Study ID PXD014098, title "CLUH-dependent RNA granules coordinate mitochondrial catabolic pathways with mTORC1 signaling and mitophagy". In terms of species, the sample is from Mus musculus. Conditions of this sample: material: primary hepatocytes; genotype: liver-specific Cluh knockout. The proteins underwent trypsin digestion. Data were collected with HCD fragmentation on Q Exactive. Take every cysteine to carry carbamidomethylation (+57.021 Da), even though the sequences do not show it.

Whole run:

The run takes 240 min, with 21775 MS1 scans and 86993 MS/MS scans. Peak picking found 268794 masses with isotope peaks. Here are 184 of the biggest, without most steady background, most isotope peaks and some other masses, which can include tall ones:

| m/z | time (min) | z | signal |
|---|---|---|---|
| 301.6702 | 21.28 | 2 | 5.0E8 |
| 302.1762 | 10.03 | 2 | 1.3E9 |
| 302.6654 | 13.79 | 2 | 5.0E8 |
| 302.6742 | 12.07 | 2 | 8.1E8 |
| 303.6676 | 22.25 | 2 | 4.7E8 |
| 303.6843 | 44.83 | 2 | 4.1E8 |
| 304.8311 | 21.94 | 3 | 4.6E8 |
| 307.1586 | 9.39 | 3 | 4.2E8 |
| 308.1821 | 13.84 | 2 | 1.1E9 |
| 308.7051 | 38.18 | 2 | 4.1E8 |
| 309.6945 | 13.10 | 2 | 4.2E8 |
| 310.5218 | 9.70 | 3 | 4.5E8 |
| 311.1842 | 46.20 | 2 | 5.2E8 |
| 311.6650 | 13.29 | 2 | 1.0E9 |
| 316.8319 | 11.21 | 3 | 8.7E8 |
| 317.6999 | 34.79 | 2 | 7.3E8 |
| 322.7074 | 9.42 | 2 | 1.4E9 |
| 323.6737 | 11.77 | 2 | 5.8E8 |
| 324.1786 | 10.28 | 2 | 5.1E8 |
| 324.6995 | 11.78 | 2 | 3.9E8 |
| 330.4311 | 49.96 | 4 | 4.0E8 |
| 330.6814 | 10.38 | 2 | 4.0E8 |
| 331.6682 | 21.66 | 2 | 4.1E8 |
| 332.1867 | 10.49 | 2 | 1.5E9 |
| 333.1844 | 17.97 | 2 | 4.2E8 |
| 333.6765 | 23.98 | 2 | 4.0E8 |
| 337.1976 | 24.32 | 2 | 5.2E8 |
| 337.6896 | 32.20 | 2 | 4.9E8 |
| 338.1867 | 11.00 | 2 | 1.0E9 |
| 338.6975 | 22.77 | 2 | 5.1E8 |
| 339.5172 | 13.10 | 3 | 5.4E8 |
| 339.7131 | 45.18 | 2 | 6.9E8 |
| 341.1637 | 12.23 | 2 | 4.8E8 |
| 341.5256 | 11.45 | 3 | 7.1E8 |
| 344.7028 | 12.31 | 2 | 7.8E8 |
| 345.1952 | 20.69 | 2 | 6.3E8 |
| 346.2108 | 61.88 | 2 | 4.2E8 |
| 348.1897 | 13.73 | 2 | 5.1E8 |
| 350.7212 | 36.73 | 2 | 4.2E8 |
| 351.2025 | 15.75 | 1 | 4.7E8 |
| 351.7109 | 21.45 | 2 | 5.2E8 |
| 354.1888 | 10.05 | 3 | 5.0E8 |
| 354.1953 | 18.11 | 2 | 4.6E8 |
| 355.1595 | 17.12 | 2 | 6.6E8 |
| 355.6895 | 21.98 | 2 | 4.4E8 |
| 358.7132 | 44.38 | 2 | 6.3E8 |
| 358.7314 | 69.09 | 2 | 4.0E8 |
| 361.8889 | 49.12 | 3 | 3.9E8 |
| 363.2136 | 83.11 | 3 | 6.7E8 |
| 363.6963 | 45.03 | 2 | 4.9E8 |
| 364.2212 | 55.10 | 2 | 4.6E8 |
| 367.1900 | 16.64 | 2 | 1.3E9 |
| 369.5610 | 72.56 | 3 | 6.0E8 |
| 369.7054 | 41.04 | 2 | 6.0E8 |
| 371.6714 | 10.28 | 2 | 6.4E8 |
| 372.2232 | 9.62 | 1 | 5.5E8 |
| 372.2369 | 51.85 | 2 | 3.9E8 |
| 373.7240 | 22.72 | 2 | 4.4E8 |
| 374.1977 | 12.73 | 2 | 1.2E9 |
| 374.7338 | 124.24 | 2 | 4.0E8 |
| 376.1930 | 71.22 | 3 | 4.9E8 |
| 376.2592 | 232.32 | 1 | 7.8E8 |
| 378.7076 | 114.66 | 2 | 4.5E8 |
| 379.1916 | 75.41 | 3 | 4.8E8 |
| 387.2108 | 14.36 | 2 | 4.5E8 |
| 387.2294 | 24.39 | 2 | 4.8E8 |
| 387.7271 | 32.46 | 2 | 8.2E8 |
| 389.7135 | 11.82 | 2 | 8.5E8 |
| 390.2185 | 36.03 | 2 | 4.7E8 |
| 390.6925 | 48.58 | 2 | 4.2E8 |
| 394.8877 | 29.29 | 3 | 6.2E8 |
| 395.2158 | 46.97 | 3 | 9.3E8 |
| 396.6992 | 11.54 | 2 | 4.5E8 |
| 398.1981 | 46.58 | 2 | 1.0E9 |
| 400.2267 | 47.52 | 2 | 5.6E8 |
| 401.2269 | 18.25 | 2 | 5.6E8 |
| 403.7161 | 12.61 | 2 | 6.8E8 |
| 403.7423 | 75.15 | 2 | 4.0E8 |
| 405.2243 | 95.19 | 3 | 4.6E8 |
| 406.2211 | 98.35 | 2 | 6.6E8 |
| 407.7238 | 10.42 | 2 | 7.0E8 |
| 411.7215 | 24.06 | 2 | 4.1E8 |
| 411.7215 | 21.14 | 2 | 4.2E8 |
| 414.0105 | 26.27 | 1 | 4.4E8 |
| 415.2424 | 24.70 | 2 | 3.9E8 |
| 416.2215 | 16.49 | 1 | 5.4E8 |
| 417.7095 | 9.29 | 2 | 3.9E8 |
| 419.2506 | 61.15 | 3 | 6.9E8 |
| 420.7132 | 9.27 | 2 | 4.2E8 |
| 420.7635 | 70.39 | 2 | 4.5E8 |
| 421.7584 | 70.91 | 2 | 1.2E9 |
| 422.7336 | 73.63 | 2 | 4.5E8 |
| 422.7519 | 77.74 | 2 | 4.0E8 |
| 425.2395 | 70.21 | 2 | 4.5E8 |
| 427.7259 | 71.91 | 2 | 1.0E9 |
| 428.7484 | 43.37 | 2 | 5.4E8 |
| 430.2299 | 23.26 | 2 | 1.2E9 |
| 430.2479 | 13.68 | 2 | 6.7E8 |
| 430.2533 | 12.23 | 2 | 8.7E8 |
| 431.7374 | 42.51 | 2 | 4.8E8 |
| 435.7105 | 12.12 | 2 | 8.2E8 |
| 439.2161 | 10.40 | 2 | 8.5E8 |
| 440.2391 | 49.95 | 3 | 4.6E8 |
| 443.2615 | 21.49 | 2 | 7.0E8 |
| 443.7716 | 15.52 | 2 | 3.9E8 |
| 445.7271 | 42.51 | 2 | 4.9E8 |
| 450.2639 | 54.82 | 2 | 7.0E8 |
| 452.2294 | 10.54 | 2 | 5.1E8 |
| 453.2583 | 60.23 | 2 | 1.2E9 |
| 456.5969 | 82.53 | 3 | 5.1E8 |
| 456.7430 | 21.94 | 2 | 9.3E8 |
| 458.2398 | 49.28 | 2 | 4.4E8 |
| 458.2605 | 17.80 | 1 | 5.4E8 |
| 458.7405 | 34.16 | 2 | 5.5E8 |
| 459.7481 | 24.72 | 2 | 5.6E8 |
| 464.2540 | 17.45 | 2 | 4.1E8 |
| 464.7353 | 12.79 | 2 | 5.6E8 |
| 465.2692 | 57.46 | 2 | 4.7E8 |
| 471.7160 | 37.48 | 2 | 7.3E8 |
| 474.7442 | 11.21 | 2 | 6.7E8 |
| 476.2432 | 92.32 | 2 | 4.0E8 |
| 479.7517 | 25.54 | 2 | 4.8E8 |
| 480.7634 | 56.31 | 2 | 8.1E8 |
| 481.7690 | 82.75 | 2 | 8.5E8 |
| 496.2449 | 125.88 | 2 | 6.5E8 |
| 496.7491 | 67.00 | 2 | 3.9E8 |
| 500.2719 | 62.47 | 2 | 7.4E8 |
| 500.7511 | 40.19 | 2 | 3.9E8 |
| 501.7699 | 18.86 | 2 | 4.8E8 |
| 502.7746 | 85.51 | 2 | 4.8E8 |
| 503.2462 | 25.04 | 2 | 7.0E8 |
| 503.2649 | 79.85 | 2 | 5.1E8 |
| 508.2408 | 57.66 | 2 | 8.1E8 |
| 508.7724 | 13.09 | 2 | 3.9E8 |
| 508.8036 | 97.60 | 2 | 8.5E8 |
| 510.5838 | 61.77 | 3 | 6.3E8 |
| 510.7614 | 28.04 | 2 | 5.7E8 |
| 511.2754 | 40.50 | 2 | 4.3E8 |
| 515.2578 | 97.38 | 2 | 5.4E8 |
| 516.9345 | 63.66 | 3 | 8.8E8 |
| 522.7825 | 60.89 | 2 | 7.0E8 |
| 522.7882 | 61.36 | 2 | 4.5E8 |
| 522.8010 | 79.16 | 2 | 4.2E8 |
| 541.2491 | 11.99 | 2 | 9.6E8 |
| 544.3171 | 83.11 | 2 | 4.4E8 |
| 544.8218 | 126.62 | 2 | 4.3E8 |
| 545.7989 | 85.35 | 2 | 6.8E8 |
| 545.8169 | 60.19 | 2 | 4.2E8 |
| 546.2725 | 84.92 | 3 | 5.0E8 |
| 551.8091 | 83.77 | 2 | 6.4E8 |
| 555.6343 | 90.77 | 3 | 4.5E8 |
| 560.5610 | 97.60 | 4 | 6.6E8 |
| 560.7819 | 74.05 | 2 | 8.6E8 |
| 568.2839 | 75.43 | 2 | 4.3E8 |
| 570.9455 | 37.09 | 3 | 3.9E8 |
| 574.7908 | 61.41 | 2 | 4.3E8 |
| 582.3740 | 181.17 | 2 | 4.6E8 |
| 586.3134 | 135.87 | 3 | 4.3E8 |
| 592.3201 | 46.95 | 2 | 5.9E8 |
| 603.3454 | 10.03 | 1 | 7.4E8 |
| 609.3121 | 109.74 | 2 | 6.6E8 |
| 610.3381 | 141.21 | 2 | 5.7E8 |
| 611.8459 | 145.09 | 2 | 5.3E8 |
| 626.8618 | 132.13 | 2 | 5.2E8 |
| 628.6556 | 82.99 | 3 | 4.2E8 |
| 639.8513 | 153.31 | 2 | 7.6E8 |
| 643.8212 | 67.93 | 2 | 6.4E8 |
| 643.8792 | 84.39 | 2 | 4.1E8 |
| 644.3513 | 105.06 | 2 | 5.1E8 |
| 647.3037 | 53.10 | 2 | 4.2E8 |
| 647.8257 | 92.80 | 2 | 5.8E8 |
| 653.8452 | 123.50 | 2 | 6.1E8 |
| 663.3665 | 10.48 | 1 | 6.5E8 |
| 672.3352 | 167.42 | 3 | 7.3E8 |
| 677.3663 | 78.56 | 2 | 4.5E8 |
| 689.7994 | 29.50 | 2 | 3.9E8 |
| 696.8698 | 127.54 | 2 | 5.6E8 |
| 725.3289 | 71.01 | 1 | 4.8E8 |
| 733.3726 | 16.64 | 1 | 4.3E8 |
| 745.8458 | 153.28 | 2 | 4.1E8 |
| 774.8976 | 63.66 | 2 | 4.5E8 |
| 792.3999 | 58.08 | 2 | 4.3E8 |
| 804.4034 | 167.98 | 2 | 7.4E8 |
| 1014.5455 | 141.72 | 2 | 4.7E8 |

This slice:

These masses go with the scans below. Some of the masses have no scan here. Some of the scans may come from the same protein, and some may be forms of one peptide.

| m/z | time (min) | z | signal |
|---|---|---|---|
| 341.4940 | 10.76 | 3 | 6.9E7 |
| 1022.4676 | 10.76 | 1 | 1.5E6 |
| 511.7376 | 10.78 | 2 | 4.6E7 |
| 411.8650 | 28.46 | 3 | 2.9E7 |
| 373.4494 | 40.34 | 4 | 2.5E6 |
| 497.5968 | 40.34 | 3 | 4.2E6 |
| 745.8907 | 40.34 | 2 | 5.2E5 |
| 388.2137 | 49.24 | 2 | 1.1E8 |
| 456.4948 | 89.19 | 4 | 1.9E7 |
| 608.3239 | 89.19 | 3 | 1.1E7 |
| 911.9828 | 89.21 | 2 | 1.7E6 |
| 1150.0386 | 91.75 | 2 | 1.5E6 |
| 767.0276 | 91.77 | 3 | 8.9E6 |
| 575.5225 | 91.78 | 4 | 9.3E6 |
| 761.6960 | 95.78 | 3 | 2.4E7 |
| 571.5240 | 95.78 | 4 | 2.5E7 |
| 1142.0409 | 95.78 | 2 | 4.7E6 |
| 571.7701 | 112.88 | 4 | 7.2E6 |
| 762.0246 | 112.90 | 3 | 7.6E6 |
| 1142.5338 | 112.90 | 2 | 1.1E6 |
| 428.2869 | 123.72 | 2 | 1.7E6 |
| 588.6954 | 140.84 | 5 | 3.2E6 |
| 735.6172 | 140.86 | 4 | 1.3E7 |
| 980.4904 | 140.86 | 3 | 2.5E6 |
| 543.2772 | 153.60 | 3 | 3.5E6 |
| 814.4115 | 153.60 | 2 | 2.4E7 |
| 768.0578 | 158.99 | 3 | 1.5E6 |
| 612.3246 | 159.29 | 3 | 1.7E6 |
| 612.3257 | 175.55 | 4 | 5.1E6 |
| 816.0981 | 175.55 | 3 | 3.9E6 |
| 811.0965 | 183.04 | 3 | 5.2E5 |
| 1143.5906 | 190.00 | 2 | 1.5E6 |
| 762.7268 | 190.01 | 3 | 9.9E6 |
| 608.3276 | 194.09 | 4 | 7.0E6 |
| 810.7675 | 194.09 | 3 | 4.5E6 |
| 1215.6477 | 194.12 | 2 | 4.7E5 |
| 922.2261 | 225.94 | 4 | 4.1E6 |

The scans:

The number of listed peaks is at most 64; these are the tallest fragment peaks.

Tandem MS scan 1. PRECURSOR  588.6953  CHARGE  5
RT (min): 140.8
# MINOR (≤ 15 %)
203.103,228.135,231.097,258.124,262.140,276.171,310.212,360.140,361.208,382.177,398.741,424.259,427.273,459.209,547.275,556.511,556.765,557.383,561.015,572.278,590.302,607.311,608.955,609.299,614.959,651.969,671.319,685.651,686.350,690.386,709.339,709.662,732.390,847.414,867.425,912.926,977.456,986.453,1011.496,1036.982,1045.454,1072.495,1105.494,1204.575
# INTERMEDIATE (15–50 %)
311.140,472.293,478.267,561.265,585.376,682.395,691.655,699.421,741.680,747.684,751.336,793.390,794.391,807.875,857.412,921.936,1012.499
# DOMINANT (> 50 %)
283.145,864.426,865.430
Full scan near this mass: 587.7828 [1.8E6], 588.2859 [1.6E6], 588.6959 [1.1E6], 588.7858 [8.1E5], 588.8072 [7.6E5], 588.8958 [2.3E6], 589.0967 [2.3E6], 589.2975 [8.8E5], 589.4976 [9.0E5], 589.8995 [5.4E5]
Assignments: 262.140 [y2 +DK], 361.208 [y3 +V], 547.275 [y5 +AD], 847.414 [y8 +GDK], 283.145 [y8^3], 1105.494 [y10 +EE], 1204.575 [y11 +V], 671.319 [y12^2 +H], 751.336 [y13^2 +C], 807.875 [y14^2 +I], 857.412 [y15^2 +V], 921.936 [y16^2 +E], 614.959 [y16^3], 986.453 [y17^2 +E], 1036.982 [y18^2 +T], 691.655 [y18^3], 1072.495 [y19^2 +A], 747.684 [y20^3 +P], 276.171 [b2 +KF], 472.293 [b4 +PV], 585.376 [b5 +L], 699.421 [b6 +N], 398.741 [b7^2 +P], 459.209 [y4-17], 912.926 [y16-18^2], 977.456 [y17-18^2], 228.135 [b4-17^2], 682.395 [b6-17], 557.383 [a5], 203.103 [internal-TE-28], 231.097 [internal-TE], 310.212 [internal-PVL], 360.140 [internal-TEE], 424.259 [internal-PVLN]
Best match: KFPVLNPATEEVICHVEEGDKADVDK [firm, 98%]
Likely also present: YFAWEPSFK (2+, m/z 587.78): 311.140 [b2], 382.177 [b3], 478.267 [y4], 607.311 [y5], 793.390 [y6], 864.426 [y7], 1011.496 [y8]

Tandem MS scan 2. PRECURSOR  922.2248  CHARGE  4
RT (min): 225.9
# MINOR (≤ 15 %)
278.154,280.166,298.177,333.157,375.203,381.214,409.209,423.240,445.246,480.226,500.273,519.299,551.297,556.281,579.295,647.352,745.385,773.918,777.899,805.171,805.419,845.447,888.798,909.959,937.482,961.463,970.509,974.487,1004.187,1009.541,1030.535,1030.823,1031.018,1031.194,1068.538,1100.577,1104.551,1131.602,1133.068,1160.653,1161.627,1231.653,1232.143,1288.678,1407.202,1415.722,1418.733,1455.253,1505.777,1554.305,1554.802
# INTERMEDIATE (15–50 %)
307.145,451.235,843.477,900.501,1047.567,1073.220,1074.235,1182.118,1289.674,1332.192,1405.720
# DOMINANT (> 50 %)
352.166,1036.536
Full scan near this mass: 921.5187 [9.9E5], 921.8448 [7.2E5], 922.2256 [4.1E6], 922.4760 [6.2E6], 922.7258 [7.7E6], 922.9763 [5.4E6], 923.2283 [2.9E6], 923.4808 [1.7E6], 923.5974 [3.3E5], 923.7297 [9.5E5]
Assignments: 278.154 [y2 +MK], 519.299 [y4 +QI], 647.352 [y5 +Q], 843.477 [y7 +PV], 900.501 [y8 +G], 1047.567 [y9 +F], 1160.653 [y10 +I], 1418.733 [y12 +EE], 773.918 [y13^2 +K], 1009.541 [y17^2], 1131.602 [y19^2 +DE], 1182.118 [y20^2 +T], 1231.653 [y21^2 +V], 1288.678 [y22^2 +N], 1332.192 [y23^2 +S], 1405.720 [y24^2 +F], 937.482 [y24^3], 1455.253 [y25^2 +V], 970.509 [y25^3], 1505.777 [y26^2 +T], 1004.187 [y26^3], 1554.305 [y27^2 +P], 1036.536 [y27^3], 352.166 [b3 +GFF], 451.235 [b4 +V], 579.295 [b5 +Q], 1030.535 [y9-17], 423.240 [a4], 551.297 [a5], 280.166 [internal-PTV-18], 298.177 [internal-PTV], 375.203 [internal-FVQ], 445.246 [internal-PTVF], 500.273 [internal-KEEI], 1554.802 [y27^2 isotope]
Best match: GFFVQPTVFSNVTDEMRIAKEEIFGPVQQIMK [firm, 99%]

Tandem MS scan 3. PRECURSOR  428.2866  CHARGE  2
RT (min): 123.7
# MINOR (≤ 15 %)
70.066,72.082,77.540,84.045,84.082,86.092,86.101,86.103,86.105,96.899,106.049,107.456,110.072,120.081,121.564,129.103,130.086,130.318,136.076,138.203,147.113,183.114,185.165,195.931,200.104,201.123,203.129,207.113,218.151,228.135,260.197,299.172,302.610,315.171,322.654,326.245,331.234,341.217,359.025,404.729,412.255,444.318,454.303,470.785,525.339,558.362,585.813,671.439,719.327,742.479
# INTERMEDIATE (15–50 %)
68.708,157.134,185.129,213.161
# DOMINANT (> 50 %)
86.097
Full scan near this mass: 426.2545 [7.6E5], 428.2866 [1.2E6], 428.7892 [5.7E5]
Assignments: 147.113 [y1 +K], 218.151 [y2 +A], 331.234 [y3 +L], 444.318 [y4 +L], 558.362 [y5 +N], 671.439 [y6 +I], 742.479 [y7 +A], 185.129 [b2 +LA], 412.255 [b4 +IN], 525.339 [b5 +L], 129.103 [y1-18], 130.086 [y1-17], 201.123 [y2-17], 157.134 [a2], 228.135 [internal-IN], 299.172 [internal-AIN], 341.217 [internal-INL], 454.303 [internal-INLL], 84.082 [imm K-17], 86.097 [imm L/I]
Best match: LAINLLAK [firm, 98%]

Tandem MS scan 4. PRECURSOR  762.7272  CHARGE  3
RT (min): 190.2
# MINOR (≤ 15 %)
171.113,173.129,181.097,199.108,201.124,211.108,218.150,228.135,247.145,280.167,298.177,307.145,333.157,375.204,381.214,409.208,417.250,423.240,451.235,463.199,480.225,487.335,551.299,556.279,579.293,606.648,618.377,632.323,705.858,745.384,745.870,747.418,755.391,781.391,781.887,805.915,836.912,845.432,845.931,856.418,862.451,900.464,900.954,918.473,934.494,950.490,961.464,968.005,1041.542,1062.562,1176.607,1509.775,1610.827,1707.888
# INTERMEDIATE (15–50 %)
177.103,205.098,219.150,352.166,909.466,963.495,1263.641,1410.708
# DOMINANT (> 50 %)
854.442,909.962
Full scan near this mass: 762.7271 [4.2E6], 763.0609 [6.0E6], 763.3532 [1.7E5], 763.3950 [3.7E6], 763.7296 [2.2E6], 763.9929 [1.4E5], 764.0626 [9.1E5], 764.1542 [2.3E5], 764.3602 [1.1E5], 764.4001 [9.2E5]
Relative to scan 2, this peptide measures about 1399.71 Da lighter. Shared peaks include scan 2's b3, b4 and b5. Shifted by that mass, divided by the ion's charge: that scan's y23^2 to 632.323 (y11^2 here), y24^2 to 705.858 (y12^2 here), y25^2 to 755.391 (y13^2 here), y26^2 to 805.915 (y14^2 here), y27^2 to 854.442 (y15^2 here).
Assignments: 218.150 [y2 +AK], 487.335 [y4 +RI], 618.377 [y5 +M], 747.418 [y6 +E], 862.451 [y7 +D], 963.495 [y8 +T], 1062.562 [y9 +V], 1176.607 [y10 +N], 1263.641 [y11 +S], 632.323 [y11^2], 1410.708 [y12 +F], 705.858 [y12^2], 1509.775 [y13 +V], 755.391 [y13^2], 1610.827 [y14 +T], 805.915 [y14^2], 1707.888 [y15 +P], 854.442 [y15^2], 918.473 [y16^2 +Q], 968.005 [y17^2 +V], 1041.542 [y18^2 +F], 205.098 [b2 +GF], 352.166 [b3 +F], 451.235 [b4 +V], 579.293 [b5 +Q], 201.124 [y2-17], 845.931 [y15-17^2], 909.466 [y16-18^2], 909.962 [y16-17^2], 177.103 [a2], 423.240 [a4], 551.299 [a5], 171.113 [internal-PT-28], 181.097 [internal-PT-18], 199.108 [internal-PT], 219.150 [internal-FV-28], 228.135 [internal-VQ], 247.145 [internal-FV], 280.167 [internal-PTV-18], 298.177 [internal-PTV], 375.204 [internal-FVQ]
Best match: GFFVQPTVFSNVTDEMRIAK [firm, 99%]

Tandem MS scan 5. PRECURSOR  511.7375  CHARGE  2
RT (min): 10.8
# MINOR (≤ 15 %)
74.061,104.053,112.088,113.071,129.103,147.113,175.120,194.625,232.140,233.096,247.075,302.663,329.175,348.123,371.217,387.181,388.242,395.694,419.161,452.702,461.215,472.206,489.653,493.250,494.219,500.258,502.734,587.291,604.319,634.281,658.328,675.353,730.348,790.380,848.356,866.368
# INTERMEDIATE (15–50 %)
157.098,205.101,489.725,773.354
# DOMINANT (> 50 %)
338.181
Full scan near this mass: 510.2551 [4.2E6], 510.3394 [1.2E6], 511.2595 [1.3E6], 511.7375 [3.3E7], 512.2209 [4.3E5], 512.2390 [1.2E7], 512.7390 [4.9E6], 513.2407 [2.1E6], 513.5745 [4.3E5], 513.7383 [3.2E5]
Assignments: 175.120 [y1 +R], 232.140 [y2 +G], 388.242 [y3 +R], 604.319 [y5 +SE], 302.663 [y5^2], 675.353 [y6 +A], 338.181 [y6^2], 790.380 [y7 +D], 395.694 [y7^2], 461.215 [y8^2 +M], 233.096 [b2 +TM], 348.123 [b3 +D], 419.161 [b4 +A], 848.356 [b8], 371.217 [y3-17], 500.258 [y4-17], 587.291 [y5-17], 658.328 [y6-17], 329.175 [y6-18^2], 773.354 [y7-17], 387.181 [y7-17^2], 452.702 [y8-17^2], 74.061 [a1], 205.101 [a2], 502.734 [precursor-18^2], 247.075 [internal-MD], 104.053 [imm M], 112.088 [imm R-17]
Best match: TMDASERGR [firm, 99%]

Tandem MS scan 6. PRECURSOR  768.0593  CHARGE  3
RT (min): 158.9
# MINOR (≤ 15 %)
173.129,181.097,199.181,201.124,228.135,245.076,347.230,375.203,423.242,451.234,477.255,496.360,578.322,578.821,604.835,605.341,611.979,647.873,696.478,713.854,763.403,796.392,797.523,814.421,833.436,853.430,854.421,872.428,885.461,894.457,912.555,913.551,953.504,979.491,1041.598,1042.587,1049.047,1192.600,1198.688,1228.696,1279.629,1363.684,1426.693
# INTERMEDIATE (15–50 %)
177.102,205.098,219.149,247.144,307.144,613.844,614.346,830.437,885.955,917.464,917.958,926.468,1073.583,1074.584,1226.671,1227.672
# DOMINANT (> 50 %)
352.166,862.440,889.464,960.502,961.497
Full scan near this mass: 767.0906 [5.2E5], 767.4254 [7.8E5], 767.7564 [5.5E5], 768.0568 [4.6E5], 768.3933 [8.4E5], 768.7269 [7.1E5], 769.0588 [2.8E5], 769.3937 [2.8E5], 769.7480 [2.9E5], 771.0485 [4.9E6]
Compared with scan 4, this peptide measures about 16.00 Da heavier. Shared peaks include scan 4's b2, b3 and b4. Moved by the same mass, divided by the ion's charge: scan 4's y8 to 979.491, y10 to 1192.600, y11 to 1279.629, y12 to 1426.693, y12^2 to 713.854.
Assignments: 979.491 [y8], 1192.600 [y10 +NV], 1279.629 [y11 +S], 1426.693 [y12 +F], 713.854 [y12^2], 862.440 [y15^2 +PTV], 926.468 [y16^2 +Q], 205.098 [b2 +GF], 352.166 [b3 +F], 451.234 [b4 +V], 201.124 [y2-17], 830.437 [y15-64^2], 853.430 [y15-18^2], 917.464 [y16-18^2], 917.958 [y16-17^2], 177.102 [a2], 423.242 [a4], 375.203 [internal-FVQ]
Best match: GFFVQPTVFSNVTDEM(ox)RIAK [good, 90%]
Likely also present: IRLISLTDENALAGNEELTVK (3+, m/z 767.09): 347.230 [y3], 496.360 [b4], 696.478 [b6], 797.523 [b7], 889.464 [y8], 912.555 [b8], 960.502 [y9], 1041.598 [b9], 1073.583 [y10], 1226.671 [b11]

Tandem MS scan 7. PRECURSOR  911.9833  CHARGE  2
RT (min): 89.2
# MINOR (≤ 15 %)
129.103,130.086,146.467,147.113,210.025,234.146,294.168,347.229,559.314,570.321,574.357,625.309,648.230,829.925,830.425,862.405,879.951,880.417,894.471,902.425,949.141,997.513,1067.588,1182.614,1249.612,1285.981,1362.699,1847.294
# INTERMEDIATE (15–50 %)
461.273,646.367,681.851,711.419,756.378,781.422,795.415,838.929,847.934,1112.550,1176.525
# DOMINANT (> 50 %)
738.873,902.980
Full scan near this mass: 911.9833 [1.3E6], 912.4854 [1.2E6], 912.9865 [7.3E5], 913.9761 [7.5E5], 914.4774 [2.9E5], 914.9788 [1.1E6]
Assignments: 147.113 [y1 +K], 234.146 [y2 +S], 347.229 [y3 +I], 461.273 [y4 +N], 574.357 [y5 +L], 711.419 [y6 +H], 1067.588 [y9 +QLD], 1182.614 [y10 +D], 294.168 [b2 +HR], 570.321 [b4 +YI], 756.378 [b6 +AD], 1112.550 [b9 +QLD], 1249.612 [b10 +H], 625.309 [b10^2], 1362.699 [b11 +L], 681.851 [b11^2], 738.873 [b12^2 +N], 795.415 [b13^2 +I], 838.929 [b14^2 +S], 129.103 [y1-18], 130.086 [y1-17], 829.925 [b14-18^2], 830.425 [b14-17^2], 902.980 [precursor-18^2]
Best match: HRYIADQLDHLNISK [firm, 99%]

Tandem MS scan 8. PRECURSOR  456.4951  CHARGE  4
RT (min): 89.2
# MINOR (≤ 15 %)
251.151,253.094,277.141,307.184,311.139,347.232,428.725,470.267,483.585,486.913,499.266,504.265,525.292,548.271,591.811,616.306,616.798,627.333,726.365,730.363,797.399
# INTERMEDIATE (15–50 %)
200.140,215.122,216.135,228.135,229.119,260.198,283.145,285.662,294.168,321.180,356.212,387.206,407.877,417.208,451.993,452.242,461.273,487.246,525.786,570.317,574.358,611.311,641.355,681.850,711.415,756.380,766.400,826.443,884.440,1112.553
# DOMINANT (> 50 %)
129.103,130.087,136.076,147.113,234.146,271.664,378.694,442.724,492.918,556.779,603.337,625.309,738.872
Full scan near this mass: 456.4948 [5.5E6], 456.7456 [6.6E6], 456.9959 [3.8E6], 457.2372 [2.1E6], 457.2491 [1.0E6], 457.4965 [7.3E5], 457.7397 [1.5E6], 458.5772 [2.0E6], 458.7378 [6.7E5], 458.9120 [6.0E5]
Same neutral mass as scan 7, at another charge and at about the same time. The peaks in common include scan 7's b11^2, b12^2, y1, y2, y3, y4, y5 and y6.
Assignments: 147.113 [y1 +K], 234.146 [y2 +S], 347.232 [y3 +I], 461.273 [y4 +N], 574.358 [y5 +L], 711.415 [y6 +H], 356.212 [y6^2], 826.443 [y7 +D], 470.267 [y8^2 +L], 591.811 [y10^2 +DQ], 627.333 [y11^2 +A], 294.168 [b2 +HR], 229.119 [b3^2 +Y], 570.317 [b4 +I], 285.662 [b4^2], 641.355 [b5 +A], 321.180 [b5^2], 756.380 [b6 +D], 378.694 [b6^2], 884.440 [b7 +Q], 442.724 [b7^2], 499.266 [b8^2 +L], 1112.553 [b9 +D], 556.779 [b9^2], 625.309 [b10^2 +H], 417.208 [b10^3], 681.850 [b11^2 +L], 738.872 [b12^2 +N], 492.918 [b12^3], 129.103 [y1-18], 130.087 [y1-17], 216.135 [y2-18], 525.292 [y9-18^2], 525.786 [y9-17^2], 277.141 [b2-17], 548.271 [b9-17^2], 616.306 [b10-18^2], 616.798 [b10-17^2], 730.363 [b12-17^2], 451.993 [precursor-18^4], 452.242 [precursor-17^4], 200.140 [internal-LN-28], 228.135 [internal-LN], 251.151 [internal-HL], 253.094 [internal-DH], 136.076 [imm Y]
Best match: HRYIADQLDHLNISK [firm, 99%]

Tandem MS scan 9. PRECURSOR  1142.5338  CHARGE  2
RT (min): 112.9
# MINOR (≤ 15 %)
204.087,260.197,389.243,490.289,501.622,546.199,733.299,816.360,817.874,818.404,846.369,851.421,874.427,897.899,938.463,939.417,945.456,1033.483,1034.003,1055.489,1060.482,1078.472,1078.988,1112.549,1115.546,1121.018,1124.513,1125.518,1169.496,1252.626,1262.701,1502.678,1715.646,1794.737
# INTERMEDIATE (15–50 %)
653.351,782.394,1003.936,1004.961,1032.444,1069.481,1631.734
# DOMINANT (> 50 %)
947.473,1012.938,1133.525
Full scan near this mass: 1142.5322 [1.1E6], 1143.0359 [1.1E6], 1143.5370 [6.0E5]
Assignments: 260.197 [y2 +LK], 389.243 [y3 +E], 490.289 [y4 +T], 653.351 [y5 +Y], 782.394 [y6 +E], 945.456 [y7 +Y], 1252.626 [y10 +HGL], 947.473 [y16^2], 1033.483 [y18^2 +GN(deam)], 733.299 [b7], 846.369 [b8 +L], 1032.444 [b10 +GE], 1169.496 [b11 +H], 1502.678 [b14 +GLY], 1631.734 [b15 +E], 816.360 [b15^2], 897.899 [b16^2 +Y], 1012.938 [b18^2 +TE], 1069.481 [b19^2 +L], 938.463 [y16-18^2], 939.417 [b17-18^2], 1003.936 [b18-18^2], 1060.482 [b19-18^2], 1133.525 [precursor-18^2]
Best match: MSGN(deam)GRELGEHGLYEYTELK [firm, 98%]

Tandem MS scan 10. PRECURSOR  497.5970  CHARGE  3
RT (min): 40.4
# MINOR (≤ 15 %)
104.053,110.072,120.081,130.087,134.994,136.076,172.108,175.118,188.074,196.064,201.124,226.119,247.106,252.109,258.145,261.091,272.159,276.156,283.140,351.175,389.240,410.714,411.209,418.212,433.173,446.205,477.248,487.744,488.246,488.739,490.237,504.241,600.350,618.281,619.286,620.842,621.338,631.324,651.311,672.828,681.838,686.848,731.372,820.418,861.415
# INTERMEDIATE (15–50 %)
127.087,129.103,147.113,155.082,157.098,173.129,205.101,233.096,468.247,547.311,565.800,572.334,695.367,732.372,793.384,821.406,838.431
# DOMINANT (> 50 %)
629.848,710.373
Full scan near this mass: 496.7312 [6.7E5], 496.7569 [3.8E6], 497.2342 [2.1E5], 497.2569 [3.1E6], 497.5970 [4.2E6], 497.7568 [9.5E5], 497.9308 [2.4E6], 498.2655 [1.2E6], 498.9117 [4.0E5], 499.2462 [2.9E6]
Against scan 5, the neutral mass is about 468.31 Da heavier. Shared peaks include that scan's b2. Shifted by that mass, divided by the ion's charge: that scan's y6^2 to 572.334 (y10^2 here), y7^2 to 629.848 (y11^2 here), y8^2 to 695.367 (y12^2 here).
Assignments: 147.113 [y1 +K], 572.334 [y10^2], 629.848 [y11^2 +D], 695.367 [y12^2 +M], 233.096 [b2 +TM], 129.103 [y1-18], 130.087 [y1-17], 620.842 [y11-18^2], 621.338 [y11-17^2], 686.848 [y12-17^2], 205.101 [a2], 104.053 [imm M]
Best match: TMDASERGRLLNK [good, 90%]
Likely also present: GPQYGTLEK (2+, m/z 496.76): 155.082 [b2], 276.156 [y2], 283.140 [b3], 389.240 [y3], 446.205 [b4], 547.311 [y5], 710.373 [y6], 838.431 [y7]

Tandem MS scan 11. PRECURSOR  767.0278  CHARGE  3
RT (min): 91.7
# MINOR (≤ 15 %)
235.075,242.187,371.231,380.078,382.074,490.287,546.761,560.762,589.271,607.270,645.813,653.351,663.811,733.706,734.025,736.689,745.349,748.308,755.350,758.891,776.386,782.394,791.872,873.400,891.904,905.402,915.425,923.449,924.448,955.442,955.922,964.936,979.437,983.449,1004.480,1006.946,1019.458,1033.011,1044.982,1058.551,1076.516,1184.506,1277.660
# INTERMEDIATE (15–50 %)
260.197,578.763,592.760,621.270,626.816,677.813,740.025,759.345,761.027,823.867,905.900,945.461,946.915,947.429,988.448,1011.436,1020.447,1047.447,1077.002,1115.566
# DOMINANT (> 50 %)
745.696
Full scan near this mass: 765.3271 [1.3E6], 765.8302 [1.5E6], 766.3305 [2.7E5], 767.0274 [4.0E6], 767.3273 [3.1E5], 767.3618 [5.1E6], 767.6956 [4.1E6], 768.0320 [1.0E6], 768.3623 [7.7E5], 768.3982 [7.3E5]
Relative to scan 9, the neutral mass is about 15.01 Da heavier. Shared peaks include scan 9's y2, y4, y5, y6 and y7. Shifted by that mass, divided by the ion's charge: scan 9's b7 to 748.308, b10 to 1047.447, b11 to 1184.506, b15^2 to 823.867, b16^2 to 905.402.
Assignments: 260.197 [y2 +LK], 490.287 [y4 +TE], 653.351 [y5 +Y], 782.394 [y6 +E], 945.461 [y7 +Y], 1058.551 [y8 +L], 1115.566 [y9 +G], 626.816 [y10^2 +H], 776.386 [y13^2 +LGE], 1004.480 [y17^2], 1033.011 [y18^2 +G], 1076.516 [y19^2 +S], 235.075 [b2 +M(ox)S], 748.308 [b7], 1047.447 [b10 +LGE], 1184.506 [b11 +H], 592.760 [b11^2], 621.270 [b12^2 +G], 677.813 [b13^2 +L], 759.345 [b14^2 +Y], 823.867 [b15^2 +E], 905.402 [b16^2 +Y], 955.922 [b17^2 +T], 1020.447 [b18^2 +E], 1077.002 [b19^2 +L], 242.187 [y2-18], 371.231 [y3-18], 983.449 [b10-64], 946.915 [b17-18^2], 1011.436 [b18-18^2], 1019.458 [a10], 745.696 [precursor-64^3], 761.027 [precursor-18^3], 905.900 [b16^2 isotope]
Best match: M(ox)SGNGRELGEHGLYEYTELK [firm, 99%]

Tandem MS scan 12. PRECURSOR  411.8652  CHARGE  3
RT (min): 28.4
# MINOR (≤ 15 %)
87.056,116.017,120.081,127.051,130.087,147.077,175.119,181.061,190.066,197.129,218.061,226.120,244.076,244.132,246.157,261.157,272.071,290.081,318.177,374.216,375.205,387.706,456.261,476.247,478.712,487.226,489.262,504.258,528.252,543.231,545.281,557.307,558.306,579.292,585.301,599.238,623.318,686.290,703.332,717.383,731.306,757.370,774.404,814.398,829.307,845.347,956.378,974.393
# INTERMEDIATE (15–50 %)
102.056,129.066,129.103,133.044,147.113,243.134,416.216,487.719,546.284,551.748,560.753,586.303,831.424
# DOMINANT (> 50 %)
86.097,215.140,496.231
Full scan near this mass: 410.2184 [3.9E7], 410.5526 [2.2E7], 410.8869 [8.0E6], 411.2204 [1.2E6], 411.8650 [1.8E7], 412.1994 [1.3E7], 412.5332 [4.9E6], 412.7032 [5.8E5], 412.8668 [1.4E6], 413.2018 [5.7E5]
Assignments: 147.113 [y1 +K], 261.157 [y2 +N], 318.177 [y3 +G], 504.258 [y4 +W], 717.383 [y6 +GR], 774.404 [y7 +G], 387.706 [y7^2], 831.424 [y8 +G], 416.216 [y8^2], 496.231 [y9^2 +C], 560.753 [y10^2 +E], 243.134 [b2 +LE], 487.226 [b9^2], 129.103 [y1-18], 130.087 [y1-17], 244.132 [y2-17], 757.370 [y7-17], 814.398 [y8-17], 487.719 [y9-17^2], 551.748 [y10-18^2], 478.712 [b9-17^2], 215.140 [a2], 190.066 [internal-CG-28], 218.061 [internal-CG], 272.071 [internal-EC-18], 290.081 [internal-EC], 86.097 [imm L/I], 87.056 [imm N], 102.056 [imm E], 133.044 [imm C(cam)]
Best match: LECGGGRWGNK [firm, 99%]

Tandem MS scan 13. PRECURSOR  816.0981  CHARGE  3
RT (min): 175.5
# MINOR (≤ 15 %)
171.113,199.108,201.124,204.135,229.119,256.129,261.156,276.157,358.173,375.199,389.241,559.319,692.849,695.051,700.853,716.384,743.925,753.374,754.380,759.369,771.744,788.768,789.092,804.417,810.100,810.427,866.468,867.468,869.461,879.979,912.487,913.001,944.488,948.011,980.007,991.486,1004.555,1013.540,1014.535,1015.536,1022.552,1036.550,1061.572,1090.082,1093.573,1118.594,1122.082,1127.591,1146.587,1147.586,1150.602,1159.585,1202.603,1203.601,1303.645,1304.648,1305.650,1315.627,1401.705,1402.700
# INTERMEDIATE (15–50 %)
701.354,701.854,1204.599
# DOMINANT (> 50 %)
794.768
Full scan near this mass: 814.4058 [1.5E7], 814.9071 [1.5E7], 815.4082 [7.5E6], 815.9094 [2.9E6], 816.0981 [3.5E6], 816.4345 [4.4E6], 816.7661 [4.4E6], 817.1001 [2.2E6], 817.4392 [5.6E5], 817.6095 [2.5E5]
Assignments: 204.135 [y2 +GK], 261.156 [y3 +G], 375.199 [y4 +N], 559.319 [y6 +AL], 991.486 [y10], 743.925 [y14^2], 716.384 [y19^3], 944.488 [b16^2], 980.007 [b17^2 +A], 1036.550 [b18^2 +L], 1093.573 [b19^2 +N], 1122.082 [b20^2 +G], 1150.602 [b21^2 +G], 358.173 [y4-17], 794.768 [precursor-64^3], 810.100 [precursor-18^3], 810.427 [precursor-17^3]
Best match: LADLM(ox)ERDRLLLATMEALNGGK [good, 90%]

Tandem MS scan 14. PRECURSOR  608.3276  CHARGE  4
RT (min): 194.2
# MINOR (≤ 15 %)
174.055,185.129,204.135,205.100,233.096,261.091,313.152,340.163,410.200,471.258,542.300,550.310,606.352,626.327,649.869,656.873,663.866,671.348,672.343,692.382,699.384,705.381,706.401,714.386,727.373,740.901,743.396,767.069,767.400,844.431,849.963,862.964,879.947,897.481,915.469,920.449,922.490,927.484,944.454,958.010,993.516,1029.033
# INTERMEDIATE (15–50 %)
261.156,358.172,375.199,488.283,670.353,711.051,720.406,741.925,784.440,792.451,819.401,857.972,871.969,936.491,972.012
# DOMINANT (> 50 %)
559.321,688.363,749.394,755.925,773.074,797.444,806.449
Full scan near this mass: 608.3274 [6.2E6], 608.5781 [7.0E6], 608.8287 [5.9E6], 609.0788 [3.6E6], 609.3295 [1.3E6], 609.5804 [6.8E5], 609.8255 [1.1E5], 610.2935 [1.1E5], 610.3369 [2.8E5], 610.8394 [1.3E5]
Relative to scan 13, the neutral mass is about 15.99 Da lighter. Recurring here: that scan's y2, y3, y4 and y6. Moved by the same mass, divided by the ion's charge: that scan's b16^2 to 936.491, b17^2 to 972.012, y19^3 to 711.051.
Assignments: 204.135 [y2 +GK], 261.156 [y3 +G], 375.199 [y4 +N], 488.283 [y5 +L], 559.321 [y6 +A], 688.363 [y7 +E], 819.401 [y8 +M], 920.449 [y9 +T], 711.051 [y19^3], 749.394 [y20^3 +D], 773.074 [y21^3 +A], 185.129 [b2 +LA], 944.454 [b8], 663.866 [b11^2 +RLL], 720.406 [b12^2 +L], 755.925 [b13^2 +A], 806.449 [b14^2 +T], 871.969 [b15^2 +M], 936.491 [b16^2 +E], 972.012 [b17^2 +A], 358.172 [y4-17], 471.258 [y5-17], 542.300 [y6-17], 670.353 [y7-18], 656.873 [y13-18^2], 797.444 [b14-18^2], 862.964 [b15-18^2], 927.484 [b16-18^2], 205.100 [internal-TM-28], 233.096 [internal-TM], 261.091 [internal-ME]
Best match: LADLMERDRLLLATMEALNGGK [firm, 99%]

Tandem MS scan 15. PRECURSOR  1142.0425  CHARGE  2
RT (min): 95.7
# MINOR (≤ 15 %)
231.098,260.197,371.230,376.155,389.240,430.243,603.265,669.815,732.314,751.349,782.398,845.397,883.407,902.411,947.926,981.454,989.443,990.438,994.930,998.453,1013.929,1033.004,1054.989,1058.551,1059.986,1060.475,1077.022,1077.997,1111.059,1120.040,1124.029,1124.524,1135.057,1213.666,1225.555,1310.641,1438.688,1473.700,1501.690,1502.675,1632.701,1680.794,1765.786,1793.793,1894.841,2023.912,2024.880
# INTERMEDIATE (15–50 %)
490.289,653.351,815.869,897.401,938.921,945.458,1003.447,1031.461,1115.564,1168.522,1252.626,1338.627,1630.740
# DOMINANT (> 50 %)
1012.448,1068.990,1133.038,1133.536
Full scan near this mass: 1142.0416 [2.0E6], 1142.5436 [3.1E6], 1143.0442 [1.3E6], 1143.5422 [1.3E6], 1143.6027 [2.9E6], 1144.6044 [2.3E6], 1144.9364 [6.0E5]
Relative to scan 9, this peptide measures about 0.98 Da lighter. Shared peaks include that scan's y2, y3, y4, y5, y6, y7 and y10. Shifted by that mass: scan 9's b7 to 732.314, b8 to 845.397, b10 to 1031.461, b11 to 1168.522, b14 to 1501.690.
Assignments: 260.197 [y2 +LK], 389.240 [y3 +E], 490.289 [y4 +T], 653.351 [y5 +Y], 782.398 [y6 +E], 945.458 [y7 +Y], 1058.551 [y8 +L], 1115.564 [y9 +G], 1252.626 [y10 +H], 1438.688 [y12 +GE], 1033.004 [y18^2], 603.265 [b6], 732.314 [b7 +E], 845.397 [b8 +L], 902.411 [b9 +G], 1031.461 [b10 +E], 1168.522 [b11 +H], 1225.555 [b12 +G], 1338.627 [b13 +L], 669.815 [b13^2], 1501.690 [b14 +Y], 751.349 [b14^2], 1630.740 [b15 +E], 815.869 [b15^2], 1793.793 [b16 +Y], 897.401 [b16^2], 1894.841 [b17 +T], 947.926 [b17^2], 1012.448 [b18^2 +E], 1068.990 [b19^2 +L], 371.230 [y3-18], 938.921 [b17-18^2], 1003.447 [b18-18^2], 1059.986 [b19-18^2], 1060.475 [b19-17^2], 1473.700 [a14], 1133.038 [precursor-18^2], 1133.536 [precursor-17^2], 231.098 [internal-TE]
Best match: MSGNGRELGEHGLYEYTELK [firm, 99%]

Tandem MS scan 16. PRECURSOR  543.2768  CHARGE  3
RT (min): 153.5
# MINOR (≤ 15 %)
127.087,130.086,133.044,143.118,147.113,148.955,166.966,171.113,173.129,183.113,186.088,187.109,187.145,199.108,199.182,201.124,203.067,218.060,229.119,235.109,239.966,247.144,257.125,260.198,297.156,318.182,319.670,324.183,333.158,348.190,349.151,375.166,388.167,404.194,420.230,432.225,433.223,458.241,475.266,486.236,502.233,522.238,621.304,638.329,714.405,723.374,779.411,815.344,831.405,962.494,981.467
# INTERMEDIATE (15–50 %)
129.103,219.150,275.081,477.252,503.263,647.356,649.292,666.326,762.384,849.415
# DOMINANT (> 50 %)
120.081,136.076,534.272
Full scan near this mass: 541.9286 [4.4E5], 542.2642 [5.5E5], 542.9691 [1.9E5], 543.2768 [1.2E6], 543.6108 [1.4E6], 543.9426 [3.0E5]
Assignments: 147.113 [y1 +K], 260.198 [y2 +I], 420.230 [y3 +C], 477.252 [y4 +G], 534.272 [y5 +G], 647.356 [y6 +L], 324.183 [y6^2], 762.384 [y7 +D], 849.415 [y8 +S], 962.494 [y9 +L], 247.144 [b2 +VF], 318.182 [b3 +A], 432.225 [b4 +N], 503.263 [b5 +A], 666.326 [b6 +Y], 779.411 [b7 +L], 981.467 [b9 +SD], 129.103 [y1-18], 130.086 [y1-17], 831.405 [y8-18], 486.236 [b5-17], 219.150 [a2], 475.266 [a5], 638.329 [a6], 143.118 [internal-LG-28], 171.113 [internal-LG], 173.129 [internal-LS-28], 183.113 [internal-LS-18], 186.088 [internal-AN], 201.124 [internal-LS], 203.067 [internal-SD], 218.060 [internal-GC], 229.119 [internal-DL], 235.109 [internal-AY], 257.125 [internal-ANA], 275.081 [internal-GGC], 333.158 [internal-FAN], 348.190 [internal-AYL], 349.151 [internal-NAY], 388.167 [internal-LGGC], 404.194 [internal-FANA], 120.081 [imm F], 133.044 [imm C(cam)], 136.076 [imm Y]
Best match: VFANAYLSDLGGCIK [firm, 99%]

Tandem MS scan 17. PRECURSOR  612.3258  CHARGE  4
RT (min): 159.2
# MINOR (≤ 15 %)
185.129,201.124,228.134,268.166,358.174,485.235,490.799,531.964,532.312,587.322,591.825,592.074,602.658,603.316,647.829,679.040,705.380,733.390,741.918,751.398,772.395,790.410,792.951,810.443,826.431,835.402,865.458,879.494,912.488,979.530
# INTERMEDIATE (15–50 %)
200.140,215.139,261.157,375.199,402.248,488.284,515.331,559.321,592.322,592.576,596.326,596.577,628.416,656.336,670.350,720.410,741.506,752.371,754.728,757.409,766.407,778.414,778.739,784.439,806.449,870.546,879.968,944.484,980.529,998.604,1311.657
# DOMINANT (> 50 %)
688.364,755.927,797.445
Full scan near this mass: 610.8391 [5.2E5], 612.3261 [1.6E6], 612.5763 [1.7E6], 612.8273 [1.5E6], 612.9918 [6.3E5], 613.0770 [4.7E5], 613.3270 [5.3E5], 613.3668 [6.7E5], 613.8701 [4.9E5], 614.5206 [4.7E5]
The same neutral mass as scan 13, at another charge, but 16 min earlier. A modification may sit on another residue here, which would move the fragments between the two sites. Shared peaks include scan 13's b16^2, y3, y4 and y6.
Assignments: 261.157 [y3 +GGK], 375.199 [y4 +N], 488.284 [y5 +L], 559.321 [y6 +A], 688.364 [y7 +E], 835.402 [y8 +M(ox)], 754.728 [y20^3], 778.414 [y21^3 +A], 185.129 [b2 +LA], 720.410 [b12^2], 755.927 [b13^2 +A], 806.449 [b14^2 +T], 879.968 [b15^2 +M(ox)], 944.484 [b16^2 +E], 358.174 [y4-17], 670.350 [y7-18], 797.445 [b14-18^2], 596.326 [precursor-64^4], 200.140 [internal-LN-28], 228.134 [internal-LN], 596.577 [precursor-64^4 isotope]
Best match: LADLMERDRLLLATM(ox)EALNGGK [good, 90%]

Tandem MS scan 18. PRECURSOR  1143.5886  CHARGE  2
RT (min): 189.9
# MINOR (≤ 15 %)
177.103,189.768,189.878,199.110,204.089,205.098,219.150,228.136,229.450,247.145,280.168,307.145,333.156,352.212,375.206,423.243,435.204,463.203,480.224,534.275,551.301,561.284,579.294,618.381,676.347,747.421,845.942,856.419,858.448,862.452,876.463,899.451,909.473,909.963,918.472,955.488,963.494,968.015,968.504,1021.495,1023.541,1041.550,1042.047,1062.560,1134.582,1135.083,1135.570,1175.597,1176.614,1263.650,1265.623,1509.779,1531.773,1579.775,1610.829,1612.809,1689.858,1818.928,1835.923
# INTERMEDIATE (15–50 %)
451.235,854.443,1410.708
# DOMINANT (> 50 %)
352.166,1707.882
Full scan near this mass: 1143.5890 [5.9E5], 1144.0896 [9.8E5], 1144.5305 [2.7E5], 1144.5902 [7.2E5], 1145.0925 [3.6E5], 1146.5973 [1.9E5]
Same neutral mass as scan 4, in a different charge state and at about the same time. Shared peaks include scan 4's y12, y13, y14, y15, y15^2, y16^2, y17^2 and y18^2.
Assignments: 618.381 [y5], 747.421 [y6 +E], 862.452 [y7 +D], 963.494 [y8 +T], 1062.560 [y9 +V], 1176.614 [y10 +N], 1263.650 [y11 +S], 1410.708 [y12 +F], 1509.779 [y13 +V], 1610.829 [y14 +T], 1707.882 [y15 +P], 854.443 [y15^2], 1835.923 [y16 +Q], 918.472 [y16^2], 968.015 [y17^2 +V], 1041.550 [y18^2 +F], 205.098 [b2 +GF], 352.166 [b3 +F], 451.235 [b4 +V], 579.294 [b5 +Q], 676.347 [b6 +P], 876.463 [b8 +TV], 1023.541 [b9 +F], 1689.858 [y15-18], 845.942 [y15-17^2], 1818.928 [y16-17], 909.473 [y16-18^2], 909.963 [y16-17^2], 561.284 [b5-18], 858.448 [b8-18], 177.103 [a2], 423.243 [a4], 551.301 [a5], 1134.582 [precursor-18^2], 1135.083 [precursor-17^2], 199.110 [internal-PT], 219.150 [internal-FV-28], 228.136 [internal-VQ], 247.145 [internal-FV], 375.206 [internal-FVQ], 1042.047 [y18^2 isotope]
Best match: GFFVQPTVFSNVTDEMRIAK [firm, 99%]

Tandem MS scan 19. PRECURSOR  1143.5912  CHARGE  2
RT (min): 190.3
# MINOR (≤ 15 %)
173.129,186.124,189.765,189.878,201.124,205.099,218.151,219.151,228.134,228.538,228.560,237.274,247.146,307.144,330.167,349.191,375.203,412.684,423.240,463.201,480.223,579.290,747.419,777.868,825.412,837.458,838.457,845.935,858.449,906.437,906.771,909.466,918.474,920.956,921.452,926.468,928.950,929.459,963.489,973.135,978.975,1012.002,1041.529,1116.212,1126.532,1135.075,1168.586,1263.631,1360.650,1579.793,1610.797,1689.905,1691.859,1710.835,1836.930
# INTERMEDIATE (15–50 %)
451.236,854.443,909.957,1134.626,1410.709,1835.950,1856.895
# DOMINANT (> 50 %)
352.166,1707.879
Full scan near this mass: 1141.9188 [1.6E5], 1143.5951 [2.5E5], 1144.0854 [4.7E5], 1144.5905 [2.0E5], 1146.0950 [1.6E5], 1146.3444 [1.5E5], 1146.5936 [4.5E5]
Same precursor as scan 18 and at about the same time. Shared peaks include that scan's y8, y11, y12, y15, y15^2, y16, y16^2 and y18^2.
Assignments: 218.151 [y2 +AK], 747.419 [y6], 963.489 [y8 +TD], 1263.631 [y11 +SNV], 1410.709 [y12 +F], 1707.879 [y15 +PTV], 854.443 [y15^2], 1835.950 [y16 +Q], 918.474 [y16^2], 1041.529 [y18^2 +FV], 205.099 [b2 +GF], 352.166 [b3 +F], 451.236 [b4 +V], 579.290 [b5 +Q], 201.124 [y2-17], 845.935 [y15-17^2], 909.466 [y16-18^2], 909.957 [y16-17^2], 858.449 [b8-18], 423.240 [a4], 1135.075 [precursor-17^2], 219.151 [internal-FV-28], 228.134 [internal-VQ], 247.146 [internal-FV], 375.203 [internal-FVQ]
Best match: GFFVQPTVFSNVTDEMRIAK [good, 90%]

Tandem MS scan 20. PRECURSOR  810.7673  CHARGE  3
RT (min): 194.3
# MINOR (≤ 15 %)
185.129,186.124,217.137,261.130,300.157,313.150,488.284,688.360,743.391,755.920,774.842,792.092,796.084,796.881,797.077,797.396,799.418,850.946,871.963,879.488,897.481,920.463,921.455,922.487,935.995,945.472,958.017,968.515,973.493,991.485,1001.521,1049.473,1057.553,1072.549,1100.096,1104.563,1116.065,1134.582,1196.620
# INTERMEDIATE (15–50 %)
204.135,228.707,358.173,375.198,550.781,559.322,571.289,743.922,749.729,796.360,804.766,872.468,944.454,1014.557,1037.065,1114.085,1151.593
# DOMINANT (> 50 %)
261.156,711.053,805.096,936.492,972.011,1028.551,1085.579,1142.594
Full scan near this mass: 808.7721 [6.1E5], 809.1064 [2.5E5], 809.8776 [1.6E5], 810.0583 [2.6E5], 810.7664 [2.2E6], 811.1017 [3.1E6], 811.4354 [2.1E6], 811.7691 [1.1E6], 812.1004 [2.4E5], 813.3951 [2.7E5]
The same neutral mass as scan 14, at another charge and at about the same time. The peaks in common include that scan's b17^2, y2, y3, y4, y5, y6, y7 and y19^3.
Assignments: 204.135 [y2 +GK], 261.156 [y3 +G], 375.198 [y4 +N], 488.284 [y5 +L], 559.322 [y6 +A], 688.360 [y7 +E], 991.485 [y10 +ATM], 1104.563 [y11 +L], 743.922 [y14^2 +RLL], 879.488 [y16^2 +RD], 711.053 [y19^3 +LME], 185.129 [b2 +LA], 300.157 [b3 +D], 944.454 [b8], 550.781 [b9^2 +R], 755.920 [b13^2], 871.963 [b15^2 +TM], 936.492 [b16^2 +E], 972.011 [b17^2 +A], 1028.551 [b18^2 +L], 1085.579 [b19^2 +N], 1114.085 [b20^2 +G], 1142.594 [b21^2 +G], 186.124 [y2-18], 358.173 [y4-17], 1057.553 [y19-17^2], 1196.620 [b10-17], 804.766 [precursor-18^3], 805.096 [precursor-17^3], 872.468 [b15^2 isotope]
Best match: LADLMERDRLLLATMEALNGGK [firm, 99%]

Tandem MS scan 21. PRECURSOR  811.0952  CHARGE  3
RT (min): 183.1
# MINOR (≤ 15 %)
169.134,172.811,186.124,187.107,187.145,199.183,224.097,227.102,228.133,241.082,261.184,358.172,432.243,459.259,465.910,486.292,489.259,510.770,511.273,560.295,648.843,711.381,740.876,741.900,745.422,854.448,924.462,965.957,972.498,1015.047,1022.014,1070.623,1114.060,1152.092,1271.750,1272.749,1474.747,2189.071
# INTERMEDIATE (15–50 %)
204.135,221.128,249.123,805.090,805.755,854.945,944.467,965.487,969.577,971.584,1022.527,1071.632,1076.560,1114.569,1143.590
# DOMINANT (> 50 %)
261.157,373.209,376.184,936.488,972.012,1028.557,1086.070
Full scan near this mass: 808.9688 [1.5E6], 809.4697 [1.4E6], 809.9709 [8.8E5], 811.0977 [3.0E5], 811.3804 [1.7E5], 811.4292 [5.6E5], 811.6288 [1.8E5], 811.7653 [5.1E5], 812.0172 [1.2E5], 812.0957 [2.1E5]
Against scan 14, this peptide measures about 0.98 Da heavier. Recurring here: that scan's b8, b16^2, b17^2, y2 and y3. Shifted by that mass, divided by the ion's charge: that scan's y4 to 376.184, y5 to 489.259, y6 to 560.295, y19^3 to 711.381.
Assignments: 204.135 [y2 +GK], 261.157 [y3 +G], 376.184 [y4 +N(deam)], 489.259 [y5 +L], 560.295 [y6 +A], 711.381 [y19^3], 944.467 [b8], 936.488 [b16^2], 972.012 [b17^2 +A], 1028.557 [b18^2 +L], 1086.070 [b19^2 +N(deam)], 1114.569 [b20^2 +G], 186.124 [y2-18], 187.107 [y2-17], 358.172 [y4-18], 805.090 [precursor-18^3]
Best match: LADLMERDRLLLATMEALN(deam)GGK [fair, 80%]

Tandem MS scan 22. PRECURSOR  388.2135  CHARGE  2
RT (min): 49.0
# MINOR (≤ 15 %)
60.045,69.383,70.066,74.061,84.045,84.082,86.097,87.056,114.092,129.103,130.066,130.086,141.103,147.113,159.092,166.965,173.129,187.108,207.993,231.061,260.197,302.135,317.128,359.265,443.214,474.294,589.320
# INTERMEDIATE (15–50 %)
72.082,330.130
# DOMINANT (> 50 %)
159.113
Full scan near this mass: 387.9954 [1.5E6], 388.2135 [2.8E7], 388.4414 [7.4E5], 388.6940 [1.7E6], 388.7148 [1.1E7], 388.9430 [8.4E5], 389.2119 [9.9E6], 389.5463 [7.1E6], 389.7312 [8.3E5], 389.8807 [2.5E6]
Assignments: 147.113 [y1 +K], 260.197 [y2 +I], 359.265 [y3 +V], 474.294 [y4 +D], 589.320 [y5 +D], 187.108 [b2 +SV], 302.135 [b3 +D], 129.103 [y1-18], 130.086 [y1-17], 60.045 [a1], 159.113 [a2], 231.061 [internal-DD], 330.130 [internal-VDD], 443.214 [internal-DDVI], 72.082 [imm V], 84.082 [imm K-17], 86.097 [imm L/I]
Best match: SVDDVIK [firm, 99%]

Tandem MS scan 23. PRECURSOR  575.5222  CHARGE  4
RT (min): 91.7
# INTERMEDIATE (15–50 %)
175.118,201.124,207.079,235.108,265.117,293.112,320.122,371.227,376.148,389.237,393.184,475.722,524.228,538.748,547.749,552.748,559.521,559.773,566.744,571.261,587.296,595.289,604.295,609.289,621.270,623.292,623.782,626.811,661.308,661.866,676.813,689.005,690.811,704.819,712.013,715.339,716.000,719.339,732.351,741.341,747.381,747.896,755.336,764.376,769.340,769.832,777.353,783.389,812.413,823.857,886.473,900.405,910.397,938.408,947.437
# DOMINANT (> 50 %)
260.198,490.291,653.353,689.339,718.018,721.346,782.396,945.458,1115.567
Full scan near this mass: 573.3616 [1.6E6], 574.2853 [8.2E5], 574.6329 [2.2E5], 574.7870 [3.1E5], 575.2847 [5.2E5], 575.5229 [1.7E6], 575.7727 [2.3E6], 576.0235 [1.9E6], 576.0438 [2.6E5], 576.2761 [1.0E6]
The same neutral mass as scan 11, at another charge and at about the same time. The peaks in common include scan 11's b15^2, y2, y4, y5, y6, y7, y9 and y10^2.
Assignments: 260.198 [y2 +LK], 389.237 [y3 +E], 490.291 [y4 +T], 653.353 [y5 +Y], 782.396 [y6 +E], 945.458 [y7 +Y], 1115.567 [y9 +GL], 626.811 [y10^2 +H], 689.005 [y18^3], 718.018 [y19^3 +S], 524.228 [b10^2], 621.270 [b12^2 +HG], 823.857 [b15^2 +LYE], 371.227 [y3-18], 764.376 [y6-18], 900.405 [b9-18], 207.079 [a2], 559.521 [precursor-64^4], 571.261 [precursor-17^4], 559.773 [precursor-64^4 isotope], 689.339 [y18^3 isotope]
Best match: M(ox)SGNGRELGEHGLYEYTELK [firm, 99%]

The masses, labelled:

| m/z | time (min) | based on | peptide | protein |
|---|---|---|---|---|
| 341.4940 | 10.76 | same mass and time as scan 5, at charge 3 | TMDASERGR | Aldh1a1 (or a close relative) |
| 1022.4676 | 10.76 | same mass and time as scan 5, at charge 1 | TMDASERGR | Aldh1a1 (or a close relative) |
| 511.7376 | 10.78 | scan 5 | TMDASERGR | Aldh1a1 (or a close relative) |
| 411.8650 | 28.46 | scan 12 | LECGGGRWGNK | Aldh1a1 (or a close relative) |
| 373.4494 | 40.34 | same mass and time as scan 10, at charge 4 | TMDASERGRLLNK | Aldh1a1 (or a close relative) |
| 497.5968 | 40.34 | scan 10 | TMDASERGRLLNK | Aldh1a1 (or a close relative) |
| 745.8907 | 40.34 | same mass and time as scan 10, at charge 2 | TMDASERGRLLNK | Aldh1a1 (or a close relative) |
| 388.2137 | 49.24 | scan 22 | SVDDVIK | Aldh1a1 |
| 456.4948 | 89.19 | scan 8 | HRYIADQLDHLNISK | Mrpl57 |
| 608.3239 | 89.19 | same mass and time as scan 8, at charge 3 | HRYIADQLDHLNISK | Mrpl57 |
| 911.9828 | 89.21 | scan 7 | HRYIADQLDHLNISK | Mrpl57 |
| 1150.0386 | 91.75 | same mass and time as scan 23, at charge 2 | M(ox)SGNGRELGEHGLYEYTELK | Aldh1a1 (or a close relative) |
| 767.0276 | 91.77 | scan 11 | M(ox)SGNGRELGEHGLYEYTELK | Aldh1a1 (or a close relative) |
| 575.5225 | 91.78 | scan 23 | M(ox)SGNGRELGEHGLYEYTELK | Aldh1a1 (or a close relative) |
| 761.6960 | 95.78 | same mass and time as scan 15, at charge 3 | MSGNGRELGEHGLYEYTELK | Aldh1a1 (or a close relative) |
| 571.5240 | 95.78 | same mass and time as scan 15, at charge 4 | MSGNGRELGEHGLYEYTELK | Aldh1a1 (or a close relative) |
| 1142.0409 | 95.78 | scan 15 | MSGNGRELGEHGLYEYTELK | Aldh1a1 (or a close relative) |
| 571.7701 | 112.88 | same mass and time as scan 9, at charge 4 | MSGN(deam)GRELGEHGLYEYTELK | Aldh1a1 (or a close relative) |
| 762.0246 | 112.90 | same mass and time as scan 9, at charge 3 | MSGN(deam)GRELGEHGLYEYTELK | Aldh1a1 (or a close relative) |
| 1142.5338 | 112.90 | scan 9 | MSGN(deam)GRELGEHGLYEYTELK | Aldh1a1 (or a close relative) |
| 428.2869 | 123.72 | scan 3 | LAINLLAK | Eps8l2 |
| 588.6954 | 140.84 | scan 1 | KFPVLNPATEEVICHVEEGDKADVDK | Aldh1a1 (or a close relative) |
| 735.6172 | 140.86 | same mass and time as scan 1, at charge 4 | KFPVLNPATEEVICHVEEGDKADVDK | Aldh1a1 (or a close relative) |
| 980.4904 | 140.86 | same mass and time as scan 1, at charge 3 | KFPVLNPATEEVICHVEEGDKADVDK | Aldh1a1 (or a close relative) |
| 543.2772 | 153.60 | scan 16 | VFANAYLSDLGGCIK | Aldh1a1 |
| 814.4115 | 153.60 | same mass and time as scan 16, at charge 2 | VFANAYLSDLGGCIK | Aldh1a1 |
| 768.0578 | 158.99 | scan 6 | GFFVQPTVFSNVTDEM(ox)RIAK | Aldh1a1 (or a close relative) |
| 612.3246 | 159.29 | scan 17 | LADLMERDRLLLATM(ox)EALNGGK | Aldh1a1 |
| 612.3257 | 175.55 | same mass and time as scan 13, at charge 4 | LADLM(ox)ERDRLLLATMEALNGGK | Aldh1a1 |
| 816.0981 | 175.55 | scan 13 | LADLM(ox)ERDRLLLATMEALNGGK | Aldh1a1 |
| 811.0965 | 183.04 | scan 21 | LADLMERDRLLLATMEALN(deam)GGK (uncertain) | Aldh1a1, if the peptide is right |
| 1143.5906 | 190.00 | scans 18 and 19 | GFFVQPTVFSNVTDEMRIAK | Aldh1a1 (or a close relative) |
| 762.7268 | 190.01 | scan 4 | GFFVQPTVFSNVTDEMRIAK | Aldh1a1 (or a close relative) |
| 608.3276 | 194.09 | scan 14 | LADLMERDRLLLATMEALNGGK | Aldh1a1 |
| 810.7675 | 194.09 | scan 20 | LADLMERDRLLLATMEALNGGK | Aldh1a1 |
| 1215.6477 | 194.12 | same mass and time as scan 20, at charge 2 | LADLMERDRLLLATMEALNGGK | Aldh1a1 |
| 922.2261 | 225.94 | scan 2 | GFFVQPTVFSNVTDEMRIAKEEIFGPVQQIMK | Aldh1a1 (or a close relative) |

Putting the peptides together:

- Scans 1, 2, 4, 5, 6, 9, 10, 11, 12, 13, 14, 15, 16, 17, 18, 19, 20, 22 and 23: 10 peptides of Aldehyde dehydrogenase 1A1 (Aldh1a1, P24549). These scans cover residues 37-62, 79-128, 368-410, 413-419 and 471-490 of its 501 residues. 7 of the peptides could also come from a close relative. Scan 21 may belong here too.